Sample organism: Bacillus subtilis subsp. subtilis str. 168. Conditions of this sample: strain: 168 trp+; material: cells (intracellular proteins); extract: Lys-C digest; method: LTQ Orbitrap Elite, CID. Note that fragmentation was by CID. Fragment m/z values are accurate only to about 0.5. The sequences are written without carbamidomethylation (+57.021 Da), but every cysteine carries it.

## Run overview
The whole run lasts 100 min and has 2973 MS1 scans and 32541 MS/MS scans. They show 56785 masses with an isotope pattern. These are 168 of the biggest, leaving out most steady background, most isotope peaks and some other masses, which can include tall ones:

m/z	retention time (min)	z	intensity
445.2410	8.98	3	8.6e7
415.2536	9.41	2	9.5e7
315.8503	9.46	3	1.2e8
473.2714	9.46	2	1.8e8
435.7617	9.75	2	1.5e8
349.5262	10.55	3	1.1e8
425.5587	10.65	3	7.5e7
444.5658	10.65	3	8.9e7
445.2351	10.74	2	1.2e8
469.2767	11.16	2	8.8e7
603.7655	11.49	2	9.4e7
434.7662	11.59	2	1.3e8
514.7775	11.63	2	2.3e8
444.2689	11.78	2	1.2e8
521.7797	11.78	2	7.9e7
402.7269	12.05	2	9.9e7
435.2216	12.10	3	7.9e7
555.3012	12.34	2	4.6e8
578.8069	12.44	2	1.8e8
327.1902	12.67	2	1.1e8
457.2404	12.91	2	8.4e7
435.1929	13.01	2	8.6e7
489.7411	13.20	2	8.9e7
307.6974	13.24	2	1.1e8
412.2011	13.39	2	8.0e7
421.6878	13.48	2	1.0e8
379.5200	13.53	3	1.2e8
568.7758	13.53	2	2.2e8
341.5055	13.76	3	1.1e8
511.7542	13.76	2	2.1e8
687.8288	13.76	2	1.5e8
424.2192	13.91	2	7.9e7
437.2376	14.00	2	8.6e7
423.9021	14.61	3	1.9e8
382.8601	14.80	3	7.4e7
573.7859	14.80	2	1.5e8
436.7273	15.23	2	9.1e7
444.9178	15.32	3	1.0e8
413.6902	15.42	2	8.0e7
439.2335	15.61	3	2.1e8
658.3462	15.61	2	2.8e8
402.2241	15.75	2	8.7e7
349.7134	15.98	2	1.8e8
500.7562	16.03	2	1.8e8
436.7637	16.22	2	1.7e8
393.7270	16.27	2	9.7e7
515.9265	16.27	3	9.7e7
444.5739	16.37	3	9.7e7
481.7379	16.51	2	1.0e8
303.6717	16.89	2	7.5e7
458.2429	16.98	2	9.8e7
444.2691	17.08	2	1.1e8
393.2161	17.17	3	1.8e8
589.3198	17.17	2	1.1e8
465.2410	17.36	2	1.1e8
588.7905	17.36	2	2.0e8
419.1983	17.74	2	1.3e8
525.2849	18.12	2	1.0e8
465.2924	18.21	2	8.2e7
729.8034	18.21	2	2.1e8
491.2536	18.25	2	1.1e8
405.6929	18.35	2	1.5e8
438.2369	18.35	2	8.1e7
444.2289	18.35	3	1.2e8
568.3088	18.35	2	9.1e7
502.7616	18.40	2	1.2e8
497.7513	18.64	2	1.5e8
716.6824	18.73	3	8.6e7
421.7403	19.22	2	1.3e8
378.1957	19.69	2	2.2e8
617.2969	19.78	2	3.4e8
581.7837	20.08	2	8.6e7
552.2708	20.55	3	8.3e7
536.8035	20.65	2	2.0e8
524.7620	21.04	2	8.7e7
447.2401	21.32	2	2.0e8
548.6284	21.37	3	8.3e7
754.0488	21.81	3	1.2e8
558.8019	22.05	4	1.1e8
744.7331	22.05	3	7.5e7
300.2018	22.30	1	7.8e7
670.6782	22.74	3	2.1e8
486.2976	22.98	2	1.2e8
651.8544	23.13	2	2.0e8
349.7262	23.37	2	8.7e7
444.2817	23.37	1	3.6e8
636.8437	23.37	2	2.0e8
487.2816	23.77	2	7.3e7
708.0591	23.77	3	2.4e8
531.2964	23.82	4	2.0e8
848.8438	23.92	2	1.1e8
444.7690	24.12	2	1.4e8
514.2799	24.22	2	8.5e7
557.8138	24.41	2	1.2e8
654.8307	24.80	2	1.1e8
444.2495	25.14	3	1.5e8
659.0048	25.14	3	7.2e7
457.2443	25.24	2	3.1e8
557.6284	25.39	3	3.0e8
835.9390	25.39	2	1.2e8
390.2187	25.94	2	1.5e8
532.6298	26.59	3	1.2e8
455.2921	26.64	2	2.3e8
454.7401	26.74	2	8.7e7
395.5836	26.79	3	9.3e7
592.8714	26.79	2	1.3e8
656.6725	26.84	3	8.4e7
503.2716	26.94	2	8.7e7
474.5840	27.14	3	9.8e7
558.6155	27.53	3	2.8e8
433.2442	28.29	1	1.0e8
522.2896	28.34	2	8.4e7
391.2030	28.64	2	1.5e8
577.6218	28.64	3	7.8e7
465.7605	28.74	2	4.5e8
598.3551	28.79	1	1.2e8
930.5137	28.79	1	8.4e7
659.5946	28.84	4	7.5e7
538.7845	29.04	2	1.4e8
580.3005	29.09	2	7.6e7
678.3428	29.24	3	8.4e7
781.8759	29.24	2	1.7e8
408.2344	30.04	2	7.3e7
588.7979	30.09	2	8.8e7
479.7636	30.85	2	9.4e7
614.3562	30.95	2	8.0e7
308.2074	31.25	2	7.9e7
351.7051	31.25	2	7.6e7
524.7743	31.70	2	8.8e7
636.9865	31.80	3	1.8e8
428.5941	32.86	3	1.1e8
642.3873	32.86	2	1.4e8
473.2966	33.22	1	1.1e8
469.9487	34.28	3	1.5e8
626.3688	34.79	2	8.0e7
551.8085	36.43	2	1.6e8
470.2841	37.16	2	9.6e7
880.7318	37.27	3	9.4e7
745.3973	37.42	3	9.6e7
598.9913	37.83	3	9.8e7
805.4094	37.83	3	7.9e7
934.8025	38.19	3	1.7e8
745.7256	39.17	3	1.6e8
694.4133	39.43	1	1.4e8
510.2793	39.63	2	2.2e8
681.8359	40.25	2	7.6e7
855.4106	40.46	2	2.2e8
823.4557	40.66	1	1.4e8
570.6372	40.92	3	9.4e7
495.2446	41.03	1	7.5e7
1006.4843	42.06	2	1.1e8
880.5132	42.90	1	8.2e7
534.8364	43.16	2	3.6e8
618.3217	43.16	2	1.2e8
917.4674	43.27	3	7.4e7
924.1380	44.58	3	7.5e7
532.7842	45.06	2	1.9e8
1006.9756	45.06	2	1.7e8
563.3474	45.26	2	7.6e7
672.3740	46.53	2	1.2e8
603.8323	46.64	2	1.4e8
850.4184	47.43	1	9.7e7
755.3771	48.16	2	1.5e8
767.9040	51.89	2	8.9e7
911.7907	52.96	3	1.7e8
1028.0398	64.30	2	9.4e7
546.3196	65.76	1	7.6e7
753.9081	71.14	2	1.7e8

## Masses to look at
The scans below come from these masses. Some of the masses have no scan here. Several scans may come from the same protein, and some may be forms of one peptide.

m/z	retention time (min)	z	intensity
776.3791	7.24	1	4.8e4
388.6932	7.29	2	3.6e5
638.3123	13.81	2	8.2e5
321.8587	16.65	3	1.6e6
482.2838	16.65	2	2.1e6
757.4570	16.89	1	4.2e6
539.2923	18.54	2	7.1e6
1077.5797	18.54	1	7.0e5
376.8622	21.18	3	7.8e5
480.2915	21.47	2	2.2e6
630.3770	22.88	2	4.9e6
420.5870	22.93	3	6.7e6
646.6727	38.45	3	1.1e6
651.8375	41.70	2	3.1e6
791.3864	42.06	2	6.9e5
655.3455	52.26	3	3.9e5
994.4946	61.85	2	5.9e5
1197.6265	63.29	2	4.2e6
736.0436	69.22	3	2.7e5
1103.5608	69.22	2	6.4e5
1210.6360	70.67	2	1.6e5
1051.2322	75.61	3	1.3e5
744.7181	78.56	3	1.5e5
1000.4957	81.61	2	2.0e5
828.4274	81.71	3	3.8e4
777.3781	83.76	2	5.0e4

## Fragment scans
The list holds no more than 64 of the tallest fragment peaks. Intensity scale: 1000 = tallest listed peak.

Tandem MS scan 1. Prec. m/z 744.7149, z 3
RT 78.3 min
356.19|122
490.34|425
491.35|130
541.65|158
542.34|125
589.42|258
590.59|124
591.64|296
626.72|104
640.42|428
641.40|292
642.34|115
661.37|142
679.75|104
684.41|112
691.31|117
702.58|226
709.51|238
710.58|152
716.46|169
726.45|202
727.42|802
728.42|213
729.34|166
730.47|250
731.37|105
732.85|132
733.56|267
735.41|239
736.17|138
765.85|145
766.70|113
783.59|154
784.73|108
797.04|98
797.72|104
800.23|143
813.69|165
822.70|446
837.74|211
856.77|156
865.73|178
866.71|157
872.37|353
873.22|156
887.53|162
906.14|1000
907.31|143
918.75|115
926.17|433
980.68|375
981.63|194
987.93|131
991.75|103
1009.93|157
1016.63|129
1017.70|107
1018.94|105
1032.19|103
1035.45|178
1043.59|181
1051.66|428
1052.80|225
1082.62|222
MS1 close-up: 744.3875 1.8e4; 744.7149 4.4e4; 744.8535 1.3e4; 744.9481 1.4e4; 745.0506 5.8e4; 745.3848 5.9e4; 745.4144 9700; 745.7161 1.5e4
Candidate sequences:
* [Delta:H(2)C(2)]-VATDNLSPEEVADYIVETLK (leaning)
Protein: Shikimate kinase (aroK, P37944), if the peptide is right
Identified fragments:
* 490.34 = y4
* 589.42 = y5
* 702.58 = y6
* 865.73 = y7
* 980.68 = y8
* 1051.66 = y9
* 797.04 = y14^2+
* 727.42 = b7
* 1082.62 = b10
* 591.64 = b11^2+
* 765.85 = b14^2+
* 822.70 = b15^2+
* 872.37 = b16^2+
* 1043.59 = b19^2+
* 640.42 = b6 or y11^2+
* 684.41 = b13^2+ or y6-H2O
* 491.35 = y4 M+1
* 590.59 = y5 M+1
* 728.42 = b7 M+1
* 981.63 = y8 M+1
* 1052.80 = y9 M+1

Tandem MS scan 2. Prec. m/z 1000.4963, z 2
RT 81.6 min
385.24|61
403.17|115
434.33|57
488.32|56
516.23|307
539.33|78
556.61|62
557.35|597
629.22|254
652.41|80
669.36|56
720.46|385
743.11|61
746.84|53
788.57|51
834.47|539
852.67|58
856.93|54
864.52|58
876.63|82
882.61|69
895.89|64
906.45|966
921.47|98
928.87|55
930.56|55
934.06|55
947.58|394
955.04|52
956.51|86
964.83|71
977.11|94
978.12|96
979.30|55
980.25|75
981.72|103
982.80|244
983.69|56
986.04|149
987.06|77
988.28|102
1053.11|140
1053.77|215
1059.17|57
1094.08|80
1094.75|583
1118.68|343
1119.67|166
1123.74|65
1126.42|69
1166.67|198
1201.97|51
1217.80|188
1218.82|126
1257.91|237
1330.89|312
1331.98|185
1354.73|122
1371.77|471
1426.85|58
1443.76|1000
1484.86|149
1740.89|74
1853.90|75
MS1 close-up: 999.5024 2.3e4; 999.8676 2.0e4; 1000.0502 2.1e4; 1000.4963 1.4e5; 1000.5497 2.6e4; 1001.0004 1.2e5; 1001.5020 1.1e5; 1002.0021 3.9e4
Candidate sequences:
* [Formyl]-MQDLINYFLNYPEALK (fairly confident)
Protein: ComX pheromone (comX, P45453)
Identified fragments:
* 557.35 = y5
* 720.46 = y6
* 834.47 = y7
* 947.58 = y8
* 1094.75 = y9
* 1371.77 = y11
* 1484.86 = y12
* 743.11 = y12^2+
* 856.93 = y14^2+
* 921.47 = y15^2+
* 403.17 = b3
* 516.23 = b4
* 629.22 = b5
* 906.45 = b7
* 1166.67 = b9
* 1443.76 = b11
* 1740.89 = b14
* 1853.90 = b15
* 930.56 = y8-NH3
* 1354.73 = y11-NH3
* 385.24 = b3-H2O
* 488.32 = a4

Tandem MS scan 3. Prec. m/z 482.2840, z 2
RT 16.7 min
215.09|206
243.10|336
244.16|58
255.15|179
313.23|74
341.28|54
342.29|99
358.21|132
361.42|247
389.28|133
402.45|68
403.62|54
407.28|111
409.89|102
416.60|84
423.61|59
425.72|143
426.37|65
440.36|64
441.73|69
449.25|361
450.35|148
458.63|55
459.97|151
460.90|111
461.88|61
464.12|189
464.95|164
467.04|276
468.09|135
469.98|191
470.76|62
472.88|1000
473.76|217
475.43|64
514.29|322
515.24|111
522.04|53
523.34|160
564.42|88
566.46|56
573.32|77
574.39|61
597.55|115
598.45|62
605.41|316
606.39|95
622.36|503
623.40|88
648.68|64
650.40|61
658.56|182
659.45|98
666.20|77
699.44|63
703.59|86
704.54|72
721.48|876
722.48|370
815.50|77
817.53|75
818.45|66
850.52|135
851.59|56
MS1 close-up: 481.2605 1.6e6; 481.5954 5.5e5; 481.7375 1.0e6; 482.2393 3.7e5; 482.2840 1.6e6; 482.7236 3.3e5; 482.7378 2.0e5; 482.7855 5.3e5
Candidate sequences:
* IEVVRYGK (confident)
Protein: Large ribosomal subunit protein bL19 (rplS, O31742)
Identified fragments:
* 523.34 = y4
* 622.36 = y5
* 721.48 = y6
* 361.42 = y6^2+
* 850.52 = y7
* 243.10 = b2
* 342.29 = b3
* 597.55 = b5
* 817.53 = b7
* 605.41 = y5-NH3
* 215.09 = a2
* 472.88 = precursor-H2O^2+
* 606.39 = y5-NH3 M+1
* 623.40 = y5 M+1
* 722.48 = y6 M+1
* 851.59 = y7 M+1

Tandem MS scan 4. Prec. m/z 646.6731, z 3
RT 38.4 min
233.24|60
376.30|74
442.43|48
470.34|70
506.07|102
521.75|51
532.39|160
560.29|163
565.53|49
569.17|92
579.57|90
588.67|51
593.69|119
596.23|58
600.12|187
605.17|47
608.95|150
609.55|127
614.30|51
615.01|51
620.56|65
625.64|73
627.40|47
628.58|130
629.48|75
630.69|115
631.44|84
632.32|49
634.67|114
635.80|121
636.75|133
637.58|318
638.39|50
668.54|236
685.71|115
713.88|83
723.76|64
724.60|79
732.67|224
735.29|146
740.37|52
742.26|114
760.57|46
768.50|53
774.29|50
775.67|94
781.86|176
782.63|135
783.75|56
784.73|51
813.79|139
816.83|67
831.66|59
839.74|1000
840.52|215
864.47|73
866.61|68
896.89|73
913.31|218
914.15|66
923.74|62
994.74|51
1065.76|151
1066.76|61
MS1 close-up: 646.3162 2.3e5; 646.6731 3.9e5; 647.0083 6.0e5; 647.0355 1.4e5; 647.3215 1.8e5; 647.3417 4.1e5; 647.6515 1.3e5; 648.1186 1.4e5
Candidate sequences:
* LFDVQHNRFLVVYCK (confident)
Protein: Uncharacterized protein YpzJ (ypzJ, C0H447)
Identified fragments:
* 470.34 = y3
* 569.17 = y4
* 600.12 = y9^2+
* 732.67 = y11^2+
* 781.86 = y12^2+
* 839.74 = y13^2+
* 560.29 = y13^3+
* 913.31 = y14^2+
* 376.30 = b3
* 740.37 = b6
* 506.07 = b8^2+
* 579.57 = b9^2+
* 635.80 = b10^2+
* 685.71 = b11^2+
* 735.29 = b12^2+
* 233.24 = a2
* 668.54 = y10^2+ or y5

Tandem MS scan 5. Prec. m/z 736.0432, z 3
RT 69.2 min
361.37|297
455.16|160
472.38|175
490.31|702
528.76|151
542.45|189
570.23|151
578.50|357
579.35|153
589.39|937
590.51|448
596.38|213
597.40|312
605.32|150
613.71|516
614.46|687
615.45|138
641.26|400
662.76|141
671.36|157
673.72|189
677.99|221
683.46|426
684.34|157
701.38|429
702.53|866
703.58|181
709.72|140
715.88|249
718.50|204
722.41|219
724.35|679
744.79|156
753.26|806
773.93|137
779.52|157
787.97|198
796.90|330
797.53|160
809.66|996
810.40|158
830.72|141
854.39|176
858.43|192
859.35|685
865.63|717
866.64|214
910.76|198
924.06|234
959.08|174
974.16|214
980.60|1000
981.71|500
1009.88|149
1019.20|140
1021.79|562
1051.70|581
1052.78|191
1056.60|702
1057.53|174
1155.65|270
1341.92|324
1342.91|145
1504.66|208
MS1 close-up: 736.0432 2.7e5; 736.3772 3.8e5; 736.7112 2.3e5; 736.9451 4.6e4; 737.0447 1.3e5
Candidate sequences:
* VATDNLSPEEVADYIVETLK (confident)
Protein: Shikimate kinase (aroK, P37944)
Identified fragments:
* 361.37 = y3
* 490.31 = y4
* 589.39 = y5
* 702.53 = y6
* 865.63 = y7
* 980.60 = y8
* 1051.70 = y9
* 796.90 = y14^2+
* 910.76 = y16^2+
* 701.38 = b7
* 1056.60 = b10
* 528.76 = b10^2+
* 1155.65 = b11
* 578.50 = b11^2+
* 613.71 = b12^2+
* 671.36 = b13^2+
* 1504.66 = b14
* 809.66 = b15^2+
* 859.35 = b16^2+
* 974.16 = b18^2+
* 472.38 = y4-H2O
* 787.97 = y14-H2O^2+
* 959.08 = y17-H2O^2+
* 596.38 = b6-H2O
* 597.40 = b6-NH3
* 683.46 = b7-H2O
* 1021.79 = b19-H2O^2+
* 753.26 = b14^2+ or y13^2+
* 590.51 = y5 M+1
* 684.34 = b7-H2O M+1
* 703.58 = y6 M+1
* 866.64 = y7 M+1
* 981.71 = y8 M+1
* 1052.78 = y9 M+1
* 1057.53 = b10 M+1

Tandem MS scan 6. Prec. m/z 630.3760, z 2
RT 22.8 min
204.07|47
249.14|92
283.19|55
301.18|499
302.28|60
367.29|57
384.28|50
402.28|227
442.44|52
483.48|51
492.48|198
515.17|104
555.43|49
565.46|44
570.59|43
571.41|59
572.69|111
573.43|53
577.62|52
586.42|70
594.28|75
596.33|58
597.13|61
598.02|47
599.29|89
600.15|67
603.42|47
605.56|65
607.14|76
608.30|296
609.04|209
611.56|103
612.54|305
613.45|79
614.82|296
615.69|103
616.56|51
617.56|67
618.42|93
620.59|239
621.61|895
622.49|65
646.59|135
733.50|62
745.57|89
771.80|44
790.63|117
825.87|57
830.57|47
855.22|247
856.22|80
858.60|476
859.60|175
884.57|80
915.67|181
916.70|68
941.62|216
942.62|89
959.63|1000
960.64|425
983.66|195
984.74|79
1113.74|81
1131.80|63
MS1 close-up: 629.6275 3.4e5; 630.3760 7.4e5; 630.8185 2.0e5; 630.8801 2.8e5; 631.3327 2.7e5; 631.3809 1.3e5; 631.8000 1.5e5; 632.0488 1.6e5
Candidate sequences:
* YIVNRVLTPGK (confident)
Protein: Uncharacterized protein YozC (yozC, O31848)
Identified fragments:
* 204.07 = y2
* 301.18 = y3
* 402.28 = y4
* 884.57 = y8
* 983.66 = y9
* 492.48 = y9^2+
* 745.57 = b6
* 858.60 = b7
* 959.63 = b8
* 1113.74 = b10
* 283.19 = y3-H2O
* 384.28 = y4-H2O
* 941.62 = b8-H2O
* 249.14 = a2
* 618.42 = a5
* 830.57 = a7
* 621.61 = precursor-H2O^2+
* 859.60 = b7 M+1
* 960.64 = b8 M+1
* 984.74 = y9 M+1

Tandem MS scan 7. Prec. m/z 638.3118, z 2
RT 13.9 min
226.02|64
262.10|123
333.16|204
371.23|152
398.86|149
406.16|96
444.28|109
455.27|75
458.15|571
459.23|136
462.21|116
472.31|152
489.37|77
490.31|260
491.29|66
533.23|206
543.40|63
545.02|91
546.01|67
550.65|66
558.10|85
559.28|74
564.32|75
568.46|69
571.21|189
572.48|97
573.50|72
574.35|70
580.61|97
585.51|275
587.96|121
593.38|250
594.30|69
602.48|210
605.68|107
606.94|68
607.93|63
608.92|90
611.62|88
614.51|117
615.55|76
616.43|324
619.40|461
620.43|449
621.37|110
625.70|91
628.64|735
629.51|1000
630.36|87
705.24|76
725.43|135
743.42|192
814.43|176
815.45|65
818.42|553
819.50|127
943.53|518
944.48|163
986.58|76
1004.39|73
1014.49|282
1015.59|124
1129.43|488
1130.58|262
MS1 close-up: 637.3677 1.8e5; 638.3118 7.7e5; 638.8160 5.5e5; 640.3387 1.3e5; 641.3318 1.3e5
Candidate sequences:
* RDADIATAEADK (confident)
Protein: Flotillin-like protein FloT (floT, O32076)
Identified fragments:
* 262.10 = y2
* 333.16 = y3
* 462.21 = y4
* 533.23 = y5
* 705.24 = y7
* 818.42 = y8
* 1004.39 = y10
* 458.15 = b4
* 571.21 = b5
* 743.42 = b7
* 814.43 = b8
* 943.53 = b9
* 472.31 = b9^2+
* 1014.49 = b10
* 1129.43 = b11
* 444.28 = y4-H2O
* 725.43 = b7-H2O
* 543.40 = a5
* 629.51 = precursor-H2O^2+
* 459.23 = b4 M+1
* 815.45 = b8 M+1
* 819.50 = y8 M+1
* 944.48 = b9 M+1
* 1015.59 = b10 M+1
* 1130.58 = b11 M+1

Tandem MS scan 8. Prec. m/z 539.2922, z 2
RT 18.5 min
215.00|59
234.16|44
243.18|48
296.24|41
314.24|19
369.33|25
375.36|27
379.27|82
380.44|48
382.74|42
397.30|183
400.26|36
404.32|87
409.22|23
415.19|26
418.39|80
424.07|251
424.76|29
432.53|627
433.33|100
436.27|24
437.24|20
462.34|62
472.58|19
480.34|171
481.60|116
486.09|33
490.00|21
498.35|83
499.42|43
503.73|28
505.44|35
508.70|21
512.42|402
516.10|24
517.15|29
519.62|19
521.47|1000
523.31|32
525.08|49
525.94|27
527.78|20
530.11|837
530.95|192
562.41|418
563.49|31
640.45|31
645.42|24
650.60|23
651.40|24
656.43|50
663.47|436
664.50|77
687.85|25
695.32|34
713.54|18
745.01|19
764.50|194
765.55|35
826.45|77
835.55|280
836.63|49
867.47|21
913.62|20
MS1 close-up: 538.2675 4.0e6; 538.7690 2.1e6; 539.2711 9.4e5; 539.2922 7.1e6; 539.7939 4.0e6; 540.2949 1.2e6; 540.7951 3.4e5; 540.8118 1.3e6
Candidate sequences:
* EIATTGTGLSK (confident)
Protein: Uncharacterized protein YpzJ (ypzJ, C0H447)
Identified fragments:
* 234.16 = y2
* 404.32 = y4
* 505.44 = y5
* 562.41 = y6
* 663.47 = y7
* 764.50 = y8
* 382.74 = y8^2+
* 835.55 = y9
* 243.18 = b2
* 314.24 = b3
* 645.42 = y7-H2O
* 296.24 = b3-H2O
* 397.30 = b4-H2O
* 498.35 = b5-H2O
* 656.43 = b7-H2O
* 826.45 = b9-H2O
* 913.62 = b10-H2O
* 530.11 = precursor-H2O^2+
* 563.49 = y6 M+1
* 664.50 = y7 M+1
* 765.55 = y8 M+1
* 836.63 = y9 M+1

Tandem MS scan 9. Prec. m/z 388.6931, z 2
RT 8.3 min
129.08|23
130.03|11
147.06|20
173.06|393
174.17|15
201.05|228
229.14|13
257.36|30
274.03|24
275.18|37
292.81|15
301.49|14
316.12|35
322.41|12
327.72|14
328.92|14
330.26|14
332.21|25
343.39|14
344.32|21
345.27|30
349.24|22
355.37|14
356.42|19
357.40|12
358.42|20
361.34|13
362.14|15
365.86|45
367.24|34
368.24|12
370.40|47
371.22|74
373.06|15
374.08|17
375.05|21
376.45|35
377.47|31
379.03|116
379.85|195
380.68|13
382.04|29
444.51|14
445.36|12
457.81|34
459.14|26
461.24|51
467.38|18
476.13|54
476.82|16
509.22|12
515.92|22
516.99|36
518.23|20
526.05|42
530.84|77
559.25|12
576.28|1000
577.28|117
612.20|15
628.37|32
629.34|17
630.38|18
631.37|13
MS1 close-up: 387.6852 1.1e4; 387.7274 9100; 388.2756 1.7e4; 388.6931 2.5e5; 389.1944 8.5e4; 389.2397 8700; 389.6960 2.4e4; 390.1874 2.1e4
Candidate sequences:
* SLDEGQK (fairly confident)
Protein: Cold shock protein CspC (cspC, P39158)
Identified fragments:
* 275.18 = y2
* 332.21 = y3
* 461.24 = y4
* 576.28 = y5
* 201.05 = b2
* 316.12 = b3
* 129.08 = y1-H2O
* 173.06 = a2
* 379.85 = precursor-H2O^2+
* 577.28 = y5 M+1

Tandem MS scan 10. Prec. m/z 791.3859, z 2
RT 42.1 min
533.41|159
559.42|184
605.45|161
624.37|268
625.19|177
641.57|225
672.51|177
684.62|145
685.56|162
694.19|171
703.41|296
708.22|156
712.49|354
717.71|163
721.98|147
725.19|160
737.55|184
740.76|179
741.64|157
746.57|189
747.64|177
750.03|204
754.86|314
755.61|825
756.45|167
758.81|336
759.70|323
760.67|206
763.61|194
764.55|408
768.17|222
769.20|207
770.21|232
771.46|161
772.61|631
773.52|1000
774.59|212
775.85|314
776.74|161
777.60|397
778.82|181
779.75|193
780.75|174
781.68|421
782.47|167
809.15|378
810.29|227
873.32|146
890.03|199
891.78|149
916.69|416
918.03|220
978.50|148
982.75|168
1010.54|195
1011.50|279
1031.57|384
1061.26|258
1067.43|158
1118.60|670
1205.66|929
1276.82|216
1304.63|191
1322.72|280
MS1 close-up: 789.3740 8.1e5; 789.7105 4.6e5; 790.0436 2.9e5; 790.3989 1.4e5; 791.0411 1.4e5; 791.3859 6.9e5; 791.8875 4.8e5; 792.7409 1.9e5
Candidate sequences:
* GTFASSDEDIEAVLK (confident)
Protein: Carbamoyl phosphate synthase pyrimidine-specific small chain (pyrAA, P25993)
Identified fragments:
* 559.42 = y5
* 672.51 = y6
* 916.69 = y8
* 1031.57 = y9
* 1118.60 = y10
* 1205.66 = y11
* 1276.82 = y12
* 712.49 = y13^2+
* 1322.72 = b13
* 1304.63 = b13-H2O

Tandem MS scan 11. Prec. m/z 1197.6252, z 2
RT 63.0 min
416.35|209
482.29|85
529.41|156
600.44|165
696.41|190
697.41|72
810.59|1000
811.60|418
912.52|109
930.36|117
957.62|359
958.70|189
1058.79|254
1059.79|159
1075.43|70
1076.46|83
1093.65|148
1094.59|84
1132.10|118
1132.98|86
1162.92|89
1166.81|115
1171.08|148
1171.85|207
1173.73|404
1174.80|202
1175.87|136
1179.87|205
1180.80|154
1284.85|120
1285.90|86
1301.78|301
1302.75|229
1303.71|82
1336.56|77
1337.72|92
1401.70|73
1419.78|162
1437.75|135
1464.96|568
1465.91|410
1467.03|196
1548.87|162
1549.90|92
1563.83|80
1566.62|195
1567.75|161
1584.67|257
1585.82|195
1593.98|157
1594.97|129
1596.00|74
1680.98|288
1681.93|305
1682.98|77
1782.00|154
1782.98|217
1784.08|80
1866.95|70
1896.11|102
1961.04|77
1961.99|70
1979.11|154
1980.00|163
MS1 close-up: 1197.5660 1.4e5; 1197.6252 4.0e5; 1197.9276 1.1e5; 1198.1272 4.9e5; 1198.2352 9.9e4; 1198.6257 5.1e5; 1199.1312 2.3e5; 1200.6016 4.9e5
Candidate sequences:
* ELGAELTSEYQDTFPLAIGVLK (confident)
Protein: Hypoxanthine-guanine phosphoribosyltransferase (hprT, P37472)
Identified fragments:
* 416.35 = y4
* 529.41 = y5
* 600.44 = y6
* 810.59 = y8
* 957.62 = y9
* 1058.79 = y10
* 1173.73 = y11
* 1301.78 = y12
* 1464.96 = y13
* 1593.98 = y14
* 1680.98 = y15
* 1782.00 = y16
* 930.36 = b9
* 1093.65 = b10
* 1336.56 = b12
* 1437.75 = b13
* 1584.67 = b14
* 1979.11 = b18
* 1284.85 = y12-NH3
* 482.29 = b5-H2O
* 696.41 = b7-H2O
* 912.52 = b9-H2O
* 1075.43 = b10-H2O
* 1961.04 = b18-H2O
* 811.60 = y8 M+1
* 958.70 = y9 M+1
* 1059.79 = y10 M+1
* 1094.59 = b10 M+1
* 1174.80 = y11 M+1
* 1285.90 = y12-NH3 M+1
* 1302.75 = y12 M+1
* 1465.91 = y13 M+1
* 1585.82 = b14 M+1
* 1594.97 = y14 M+1
* 1681.93 = y15 M+1
* 1980.00 = b18 M+1

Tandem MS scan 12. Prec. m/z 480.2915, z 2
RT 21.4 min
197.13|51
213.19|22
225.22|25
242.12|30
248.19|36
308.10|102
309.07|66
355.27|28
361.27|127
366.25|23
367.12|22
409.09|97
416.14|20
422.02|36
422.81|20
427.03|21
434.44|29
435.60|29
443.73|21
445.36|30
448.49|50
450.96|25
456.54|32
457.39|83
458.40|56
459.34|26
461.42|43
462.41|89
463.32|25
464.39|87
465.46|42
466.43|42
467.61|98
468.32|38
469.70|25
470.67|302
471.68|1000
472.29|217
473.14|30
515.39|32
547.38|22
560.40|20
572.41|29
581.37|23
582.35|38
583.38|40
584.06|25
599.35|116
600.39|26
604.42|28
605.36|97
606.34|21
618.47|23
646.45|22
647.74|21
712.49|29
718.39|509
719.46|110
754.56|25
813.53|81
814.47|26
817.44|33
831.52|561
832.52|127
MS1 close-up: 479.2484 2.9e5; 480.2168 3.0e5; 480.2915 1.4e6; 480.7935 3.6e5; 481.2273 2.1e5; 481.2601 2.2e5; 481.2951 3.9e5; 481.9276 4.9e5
Candidate sequences:
* KLIEDITK (confident)
Protein: Large ribosomal subunit protein bL19 (rplS, O31742)
Identified fragments:
* 248.19 = y2
* 361.27 = y3
* 605.36 = y5
* 718.39 = y6
* 831.52 = y7
* 242.12 = b2
* 355.27 = b3
* 599.35 = b5
* 712.49 = b6
* 813.53 = b7
* 225.22 = b2-NH3
* 581.37 = b5-H2O
* 582.35 = b5-NH3
* 471.68 = precursor-H2O^2+
* 600.39 = b5 M+1
* 606.34 = y5 M+1
* 719.46 = y6 M+1
* 832.52 = y7 M+1

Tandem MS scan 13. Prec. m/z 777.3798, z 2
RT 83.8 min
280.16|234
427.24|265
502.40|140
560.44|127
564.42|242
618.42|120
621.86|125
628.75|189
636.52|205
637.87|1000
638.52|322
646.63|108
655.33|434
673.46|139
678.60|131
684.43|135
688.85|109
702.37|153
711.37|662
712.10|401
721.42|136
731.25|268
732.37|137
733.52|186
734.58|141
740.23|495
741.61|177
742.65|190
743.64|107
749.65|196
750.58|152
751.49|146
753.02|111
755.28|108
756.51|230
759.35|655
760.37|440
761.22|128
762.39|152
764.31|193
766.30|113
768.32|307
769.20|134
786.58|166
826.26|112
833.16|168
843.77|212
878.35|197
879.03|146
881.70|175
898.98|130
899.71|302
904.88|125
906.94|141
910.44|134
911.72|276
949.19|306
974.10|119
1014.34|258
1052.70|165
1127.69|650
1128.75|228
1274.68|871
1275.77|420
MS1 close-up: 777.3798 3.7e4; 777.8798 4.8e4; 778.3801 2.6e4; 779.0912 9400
Candidate sequences:
* [Delta:H(2)C(2)]-ESSTAGNILDLFFGG (leaning)
Protein: Uncharacterized protein YpzJ (ypzJ, C0H447), if the peptide is right
Identified fragments:
* 280.16 = y3
* 427.24 = y4
* 655.33 = y6
* 881.70 = y8
* 1052.70 = y10
* 502.40 = b5
* 673.46 = b7
* 786.58 = b8
* 899.71 = b9
* 1014.34 = b10
* 1127.69 = b11
* 1274.68 = b12
* 1128.75 = b11 M+1
* 1275.77 = b12 M+1

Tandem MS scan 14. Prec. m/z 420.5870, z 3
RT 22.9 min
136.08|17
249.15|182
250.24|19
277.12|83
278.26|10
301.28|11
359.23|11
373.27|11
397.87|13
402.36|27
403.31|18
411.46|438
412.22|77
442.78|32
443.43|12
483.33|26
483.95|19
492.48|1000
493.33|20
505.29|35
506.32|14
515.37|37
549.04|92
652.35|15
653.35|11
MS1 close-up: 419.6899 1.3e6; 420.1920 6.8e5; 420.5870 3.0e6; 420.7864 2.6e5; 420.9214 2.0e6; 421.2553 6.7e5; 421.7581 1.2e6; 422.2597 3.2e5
Candidate sequences:
* YIVNRVLTPGK (confident)
Protein: Uncharacterized protein YozC (yozC, O31848)
Identified fragments:
* 402.36 = y4
* 515.37 = y5
* 442.78 = y8^2+
* 492.48 = y9^2+
* 549.04 = y10^2+
* 277.12 = b2
* 483.33 = y9-H2O^2+
* 249.15 = a2 or y5-H2O^2+

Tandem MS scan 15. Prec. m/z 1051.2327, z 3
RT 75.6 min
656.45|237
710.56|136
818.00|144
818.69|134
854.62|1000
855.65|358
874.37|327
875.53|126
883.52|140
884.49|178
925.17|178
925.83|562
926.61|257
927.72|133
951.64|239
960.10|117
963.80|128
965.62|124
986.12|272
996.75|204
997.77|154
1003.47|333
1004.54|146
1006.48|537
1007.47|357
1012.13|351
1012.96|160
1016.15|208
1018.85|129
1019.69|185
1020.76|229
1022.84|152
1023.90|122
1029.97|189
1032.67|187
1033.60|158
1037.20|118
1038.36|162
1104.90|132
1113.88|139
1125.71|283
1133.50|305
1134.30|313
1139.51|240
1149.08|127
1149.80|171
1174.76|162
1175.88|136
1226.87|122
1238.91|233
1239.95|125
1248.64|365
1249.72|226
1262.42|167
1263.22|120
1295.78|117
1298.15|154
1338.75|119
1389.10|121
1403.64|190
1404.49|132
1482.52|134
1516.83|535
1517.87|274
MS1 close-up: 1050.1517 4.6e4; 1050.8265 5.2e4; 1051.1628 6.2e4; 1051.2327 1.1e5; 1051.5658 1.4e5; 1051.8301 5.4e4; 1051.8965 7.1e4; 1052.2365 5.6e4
Candidate sequences: not identified

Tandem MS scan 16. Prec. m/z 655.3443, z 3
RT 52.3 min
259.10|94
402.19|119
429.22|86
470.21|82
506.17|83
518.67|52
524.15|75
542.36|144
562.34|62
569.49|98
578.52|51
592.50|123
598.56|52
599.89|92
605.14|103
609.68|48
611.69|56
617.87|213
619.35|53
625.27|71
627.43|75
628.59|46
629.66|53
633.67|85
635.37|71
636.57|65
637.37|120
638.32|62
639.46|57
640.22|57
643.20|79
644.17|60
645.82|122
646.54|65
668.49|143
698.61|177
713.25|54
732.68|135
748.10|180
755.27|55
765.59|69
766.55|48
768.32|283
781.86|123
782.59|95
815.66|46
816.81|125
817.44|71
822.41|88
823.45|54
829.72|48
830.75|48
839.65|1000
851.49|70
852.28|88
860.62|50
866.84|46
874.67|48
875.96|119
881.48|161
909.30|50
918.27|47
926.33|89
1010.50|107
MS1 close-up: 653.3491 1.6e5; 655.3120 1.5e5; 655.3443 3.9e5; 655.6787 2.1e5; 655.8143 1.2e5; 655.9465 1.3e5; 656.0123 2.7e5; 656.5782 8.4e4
Against scan 4, the neutral mass is about 26.01 Da heavier. Recurring here: that scan's y3, y4, y9^2+, y11^2+ and y13^2+. Moved by the same mass, divided by the ion's charge: scan 4's b3 to 402.19, b9^2+ to 592.50, b11^2+ to 698.61, b12^2+ to 748.10.
Candidate sequences:
* [Delta:H(2)C(2)]-LFDVQHNRFLVVYCK (fairly confident)
Protein: Uncharacterized protein YpzJ (ypzJ, C0H447)
Identified fragments:
* 470.21 = y3
* 569.49 = y4
* 668.49 = y5
* 599.89 = y9^2+
* 732.68 = y11^2+
* 839.65 = y13^2+
* 402.19 = b3
* 629.66 = b5
* 592.50 = b9^2+
* 698.61 = b11^2+
* 748.10 = b12^2+
* 829.72 = b13^2+

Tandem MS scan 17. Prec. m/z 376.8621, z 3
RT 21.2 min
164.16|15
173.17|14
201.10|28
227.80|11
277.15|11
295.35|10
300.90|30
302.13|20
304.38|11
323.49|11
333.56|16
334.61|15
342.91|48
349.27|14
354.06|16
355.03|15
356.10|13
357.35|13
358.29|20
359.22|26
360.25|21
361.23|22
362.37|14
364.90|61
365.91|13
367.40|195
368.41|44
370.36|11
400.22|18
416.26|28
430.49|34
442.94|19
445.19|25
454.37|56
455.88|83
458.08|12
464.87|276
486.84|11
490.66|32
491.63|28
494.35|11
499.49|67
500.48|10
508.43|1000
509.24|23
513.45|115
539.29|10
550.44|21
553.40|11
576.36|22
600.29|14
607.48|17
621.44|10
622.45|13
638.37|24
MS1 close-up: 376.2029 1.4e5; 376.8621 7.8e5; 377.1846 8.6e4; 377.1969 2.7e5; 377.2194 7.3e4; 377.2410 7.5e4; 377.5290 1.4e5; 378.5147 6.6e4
Candidate sequences:
* IMLSNGPGDPK (confident)
Protein: Carbamoyl phosphate synthase pyrimidine-specific small chain (pyrAA, P25993)
Identified fragments:
* 359.22 = y3
* 416.26 = y4
* 513.45 = y5
* 342.91 = y7^2+
* 508.43 = y10^2+
* 358.29 = b3
* 445.19 = b4

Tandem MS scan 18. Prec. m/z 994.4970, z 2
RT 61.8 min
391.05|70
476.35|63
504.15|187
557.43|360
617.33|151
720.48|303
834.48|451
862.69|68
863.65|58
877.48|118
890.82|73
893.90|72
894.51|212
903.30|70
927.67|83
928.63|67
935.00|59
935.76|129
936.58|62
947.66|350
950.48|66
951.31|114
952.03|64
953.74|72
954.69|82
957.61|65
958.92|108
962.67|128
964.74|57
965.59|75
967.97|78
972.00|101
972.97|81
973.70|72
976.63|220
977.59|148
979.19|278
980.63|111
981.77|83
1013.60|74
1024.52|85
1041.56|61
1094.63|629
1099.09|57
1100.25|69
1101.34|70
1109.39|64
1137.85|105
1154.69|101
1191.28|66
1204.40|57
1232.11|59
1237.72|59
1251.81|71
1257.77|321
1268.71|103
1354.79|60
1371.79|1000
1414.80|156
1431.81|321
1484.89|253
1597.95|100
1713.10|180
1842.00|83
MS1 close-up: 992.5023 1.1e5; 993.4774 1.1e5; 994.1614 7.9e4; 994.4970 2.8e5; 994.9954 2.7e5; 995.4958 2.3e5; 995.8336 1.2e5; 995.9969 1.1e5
Relative to scan 2, the neutral mass is about 12.00 Da lighter. Shared peaks include that scan's y5, y6, y7, y8, y9, y11 and y12. Shifted by that mass: scan 2's b4 to 504.15, b5 to 617.33, b7 to 894.51, b9 to 1154.69, b11 to 1431.81.
Candidate sequences:
* M[Oxidation]QDLINYFLNYPEALK (confident)
Protein: ComX pheromone (comX, P45453)
Identified fragments:
* 557.43 = y5
* 720.48 = y6
* 834.48 = y7
* 947.66 = y8
* 1094.63 = y9
* 1257.77 = y10
* 1371.79 = y11
* 1484.89 = y12
* 1597.95 = y13
* 1713.10 = y14
* 504.15 = b4
* 617.33 = b5
* 894.51 = b7
* 1041.56 = b8
* 1154.69 = b9
* 1268.71 = b10
* 1431.81 = b11
* 1842.00 = b15
* 1354.79 = y11-NH3
* 877.48 = b7-NH3
* 1024.52 = b8-NH3
* 1251.81 = b10-NH3
* 1414.80 = b11-NH3
* 476.35 = a4
* 1013.60 = a8

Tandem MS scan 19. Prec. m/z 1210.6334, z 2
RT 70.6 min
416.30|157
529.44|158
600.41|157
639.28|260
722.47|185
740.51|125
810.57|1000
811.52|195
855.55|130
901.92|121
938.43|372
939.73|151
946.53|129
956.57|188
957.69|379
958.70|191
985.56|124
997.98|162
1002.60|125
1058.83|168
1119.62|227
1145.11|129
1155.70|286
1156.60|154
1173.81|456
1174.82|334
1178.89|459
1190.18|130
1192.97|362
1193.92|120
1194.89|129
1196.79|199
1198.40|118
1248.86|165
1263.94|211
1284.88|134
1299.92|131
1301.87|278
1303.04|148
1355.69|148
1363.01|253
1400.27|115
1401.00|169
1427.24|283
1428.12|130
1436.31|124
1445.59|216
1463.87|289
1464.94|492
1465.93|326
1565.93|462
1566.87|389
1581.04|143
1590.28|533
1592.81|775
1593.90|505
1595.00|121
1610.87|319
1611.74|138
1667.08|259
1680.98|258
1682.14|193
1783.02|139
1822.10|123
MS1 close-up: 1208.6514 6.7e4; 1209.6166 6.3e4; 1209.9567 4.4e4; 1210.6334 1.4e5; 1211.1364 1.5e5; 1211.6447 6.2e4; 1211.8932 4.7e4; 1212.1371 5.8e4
Compared with scan 11, the neutral mass is about 26.02 Da heavier. Shared peaks include that scan's y8, y9, y10, y11, y12, y13, y14 and y15. Shifted by that mass: that scan's b9 to 956.57, b10 to 1119.62, b13 to 1463.87, b14 to 1610.87.
Candidate sequences:
* [Delta:H(2)C(2)]-ELGAELTSEYQDTFPLAIGVLK (leaning)
Protein: Hypoxanthine-guanine phosphoribosyltransferase (hprT, P37472), if the peptide is right
Identified fragments:
* 416.30 = y4
* 529.44 = y5
* 600.41 = y6
* 810.57 = y8
* 957.69 = y9
* 1058.83 = y10
* 1173.81 = y11
* 1301.87 = y12
* 1464.94 = y13
* 1593.90 = y14
* 1680.98 = y15
* 740.51 = b7
* 956.57 = b9
* 1119.62 = b10
* 1463.87 = b13
* 1610.87 = b14
* 939.73 = y9-H2O
* 1284.88 = y12-NH3
* 722.47 = b7-H2O
* 1592.81 = b14-H2O
* 811.52 = y8 M+1
* 958.70 = y9 M+1
* 1174.82 = y11 M+1
* 1303.04 = y12 M+1
* 1465.93 = y13 M+1
* 1595.00 = y14 M+1
* 1611.74 = b14 M+1
* 1682.14 = y15 M+1

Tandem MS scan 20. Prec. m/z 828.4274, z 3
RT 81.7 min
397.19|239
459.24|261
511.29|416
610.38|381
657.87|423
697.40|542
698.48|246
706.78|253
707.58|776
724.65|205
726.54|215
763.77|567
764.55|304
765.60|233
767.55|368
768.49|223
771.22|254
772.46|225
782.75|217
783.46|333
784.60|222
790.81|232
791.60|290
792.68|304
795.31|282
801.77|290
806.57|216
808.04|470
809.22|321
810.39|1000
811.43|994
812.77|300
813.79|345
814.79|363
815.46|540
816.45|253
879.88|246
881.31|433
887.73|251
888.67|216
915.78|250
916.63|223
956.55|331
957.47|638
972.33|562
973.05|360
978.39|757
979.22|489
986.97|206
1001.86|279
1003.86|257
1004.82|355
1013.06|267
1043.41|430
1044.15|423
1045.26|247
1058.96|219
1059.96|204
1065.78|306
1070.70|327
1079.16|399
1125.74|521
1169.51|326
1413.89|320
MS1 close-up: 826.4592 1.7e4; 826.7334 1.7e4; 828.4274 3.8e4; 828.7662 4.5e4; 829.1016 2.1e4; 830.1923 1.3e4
Candidate sequences:
* [Delta:H(2)C(2)]-IFATPETLTGSLGVIMESVNYSK (doubtful)
Protein: Putative signal peptide peptidase SppA (sppA, O34525), if the peptide is right
Identified fragments:
* 397.19 = y3
* 511.29 = y4
* 610.38 = y5
* 697.40 = y6
* 957.47 = y8
* 1070.70 = y9
* 1013.06 = y19^2+
* 459.24 = b4
* 657.87 = b13^2+
* 1413.89 = b14
* 707.58 = b14^2+
* 763.77 = b15^2+
* 986.97 = b19^2+
* 1044.15 = b20^2+
* 1125.74 = b21^2+
* 1169.51 = y10 or b22^2+
* 698.48 = y6 M+1

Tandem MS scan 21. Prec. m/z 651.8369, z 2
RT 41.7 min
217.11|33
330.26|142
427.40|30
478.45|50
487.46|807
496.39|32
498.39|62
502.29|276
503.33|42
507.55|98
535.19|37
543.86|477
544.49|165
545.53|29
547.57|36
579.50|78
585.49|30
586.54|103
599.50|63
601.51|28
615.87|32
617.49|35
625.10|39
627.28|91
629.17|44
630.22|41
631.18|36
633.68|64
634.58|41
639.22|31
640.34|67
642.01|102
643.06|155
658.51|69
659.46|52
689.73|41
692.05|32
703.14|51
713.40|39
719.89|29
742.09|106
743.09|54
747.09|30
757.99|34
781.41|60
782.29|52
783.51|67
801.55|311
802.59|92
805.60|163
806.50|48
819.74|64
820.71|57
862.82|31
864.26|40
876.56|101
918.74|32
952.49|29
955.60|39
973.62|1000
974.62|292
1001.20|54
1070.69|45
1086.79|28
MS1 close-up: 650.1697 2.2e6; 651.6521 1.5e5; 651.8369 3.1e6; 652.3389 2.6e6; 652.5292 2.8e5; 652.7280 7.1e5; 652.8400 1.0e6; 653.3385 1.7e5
Candidate sequences:
* TDLPAFRPGDTL (confident)
Protein: Large ribosomal subunit protein bL19 (rplS, O31742)
Identified fragments:
* 502.29 = y5
* 658.51 = y6
* 805.60 = y7
* 876.56 = y8
* 973.62 = y9
* 487.46 = y9^2+
* 1086.79 = y10
* 543.86 = y10^2+
* 601.51 = y11^2+
* 217.11 = b2
* 330.26 = b3
* 427.40 = b4
* 498.39 = b5
* 801.55 = b7
* 1070.69 = b10
* 586.54 = b11^2+
* 627.28 = b6-H2O
* 783.51 = b7-H2O
* 643.06 = precursor-H2O^2+
* 503.33 = y5 M+1
* 802.59 = b7 M+1
* 806.50 = y7 M+1
* 974.62 = y9 M+1

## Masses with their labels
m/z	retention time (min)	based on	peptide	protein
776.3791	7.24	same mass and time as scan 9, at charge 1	SLDEGQK	cspC
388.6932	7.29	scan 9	SLDEGQK	cspC
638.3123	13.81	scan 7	RDADIATAEADK	floT
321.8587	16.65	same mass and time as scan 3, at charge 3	IEVVRYGK	rplS
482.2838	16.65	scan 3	IEVVRYGK	rplS
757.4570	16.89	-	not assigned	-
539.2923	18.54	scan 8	EIATTGTGLSK	ypzJ
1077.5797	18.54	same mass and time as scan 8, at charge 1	EIATTGTGLSK	ypzJ
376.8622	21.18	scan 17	IMLSNGPGDPK	pyrAA
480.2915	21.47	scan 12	KLIEDITK	rplS
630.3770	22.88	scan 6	YIVNRVLTPGK	yozC
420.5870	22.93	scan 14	YIVNRVLTPGK	yozC
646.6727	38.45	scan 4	LFDVQHNRFLVVYCK	ypzJ
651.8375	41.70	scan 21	TDLPAFRPGDTL	rplS
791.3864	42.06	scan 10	GTFASSDEDIEAVLK	pyrAA
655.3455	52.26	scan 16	[Delta:H(2)C(2)]-LFDVQHNRFLVVYCK	ypzJ
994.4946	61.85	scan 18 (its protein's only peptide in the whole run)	M[Oxidation]QDLINYFLNYPEALK	comX (rests on one peptide)
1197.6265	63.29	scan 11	ELGAELTSEYQDTFPLAIGVLK	hprT
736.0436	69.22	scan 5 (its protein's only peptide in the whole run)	VATDNLSPEEVADYIVETLK	aroK (rests on one peptide)
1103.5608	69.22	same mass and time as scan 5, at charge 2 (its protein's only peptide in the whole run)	VATDNLSPEEVADYIVETLK	aroK (rests on one peptide)
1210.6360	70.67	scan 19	[Delta:H(2)C(2)]-ELGAELTSEYQDTFPLAIGVLK (uncertain)	hprT, if the peptide is right
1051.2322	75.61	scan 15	not assigned	-
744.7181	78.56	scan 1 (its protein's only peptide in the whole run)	[Delta:H(2)C(2)]-VATDNLSPEEVADYIVETLK (uncertain)	aroK, if the peptide is right (rests on one peptide)
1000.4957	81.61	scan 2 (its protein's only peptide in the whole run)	[Formyl]-MQDLINYFLNYPEALK	comX (rests on one peptide)
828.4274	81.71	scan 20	[Delta:H(2)C(2)]-IFATPETLTGSLGVIMESVNYSK (only a guess)	sppA, if the peptide is right
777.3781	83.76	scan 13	[Delta:H(2)C(2)]-ESSTAGNILDLFFGG (uncertain)	ypzJ, if the peptide is right

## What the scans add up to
- Scans 3, 12 and 21: 3 peptides of Large ribosomal subunit protein bL19 (rplS, O31742). These scans cover residues 3-10, 15-26 and 84-91 of its 115 residues.
- Scans 4, 8 and 16: 2 peptides of Uncharacterized protein YpzJ (ypzJ, C0H447). These scans cover residues 18-43 of its 68 residues. Scan 13 may belong here too.
- Scans 10 and 17: 2 peptides of Carbamoyl phosphate synthase pyrimidine-specific small chain (pyrAA, P25993). These scans cover residues 128-142 and 214-224 of its 364 residues.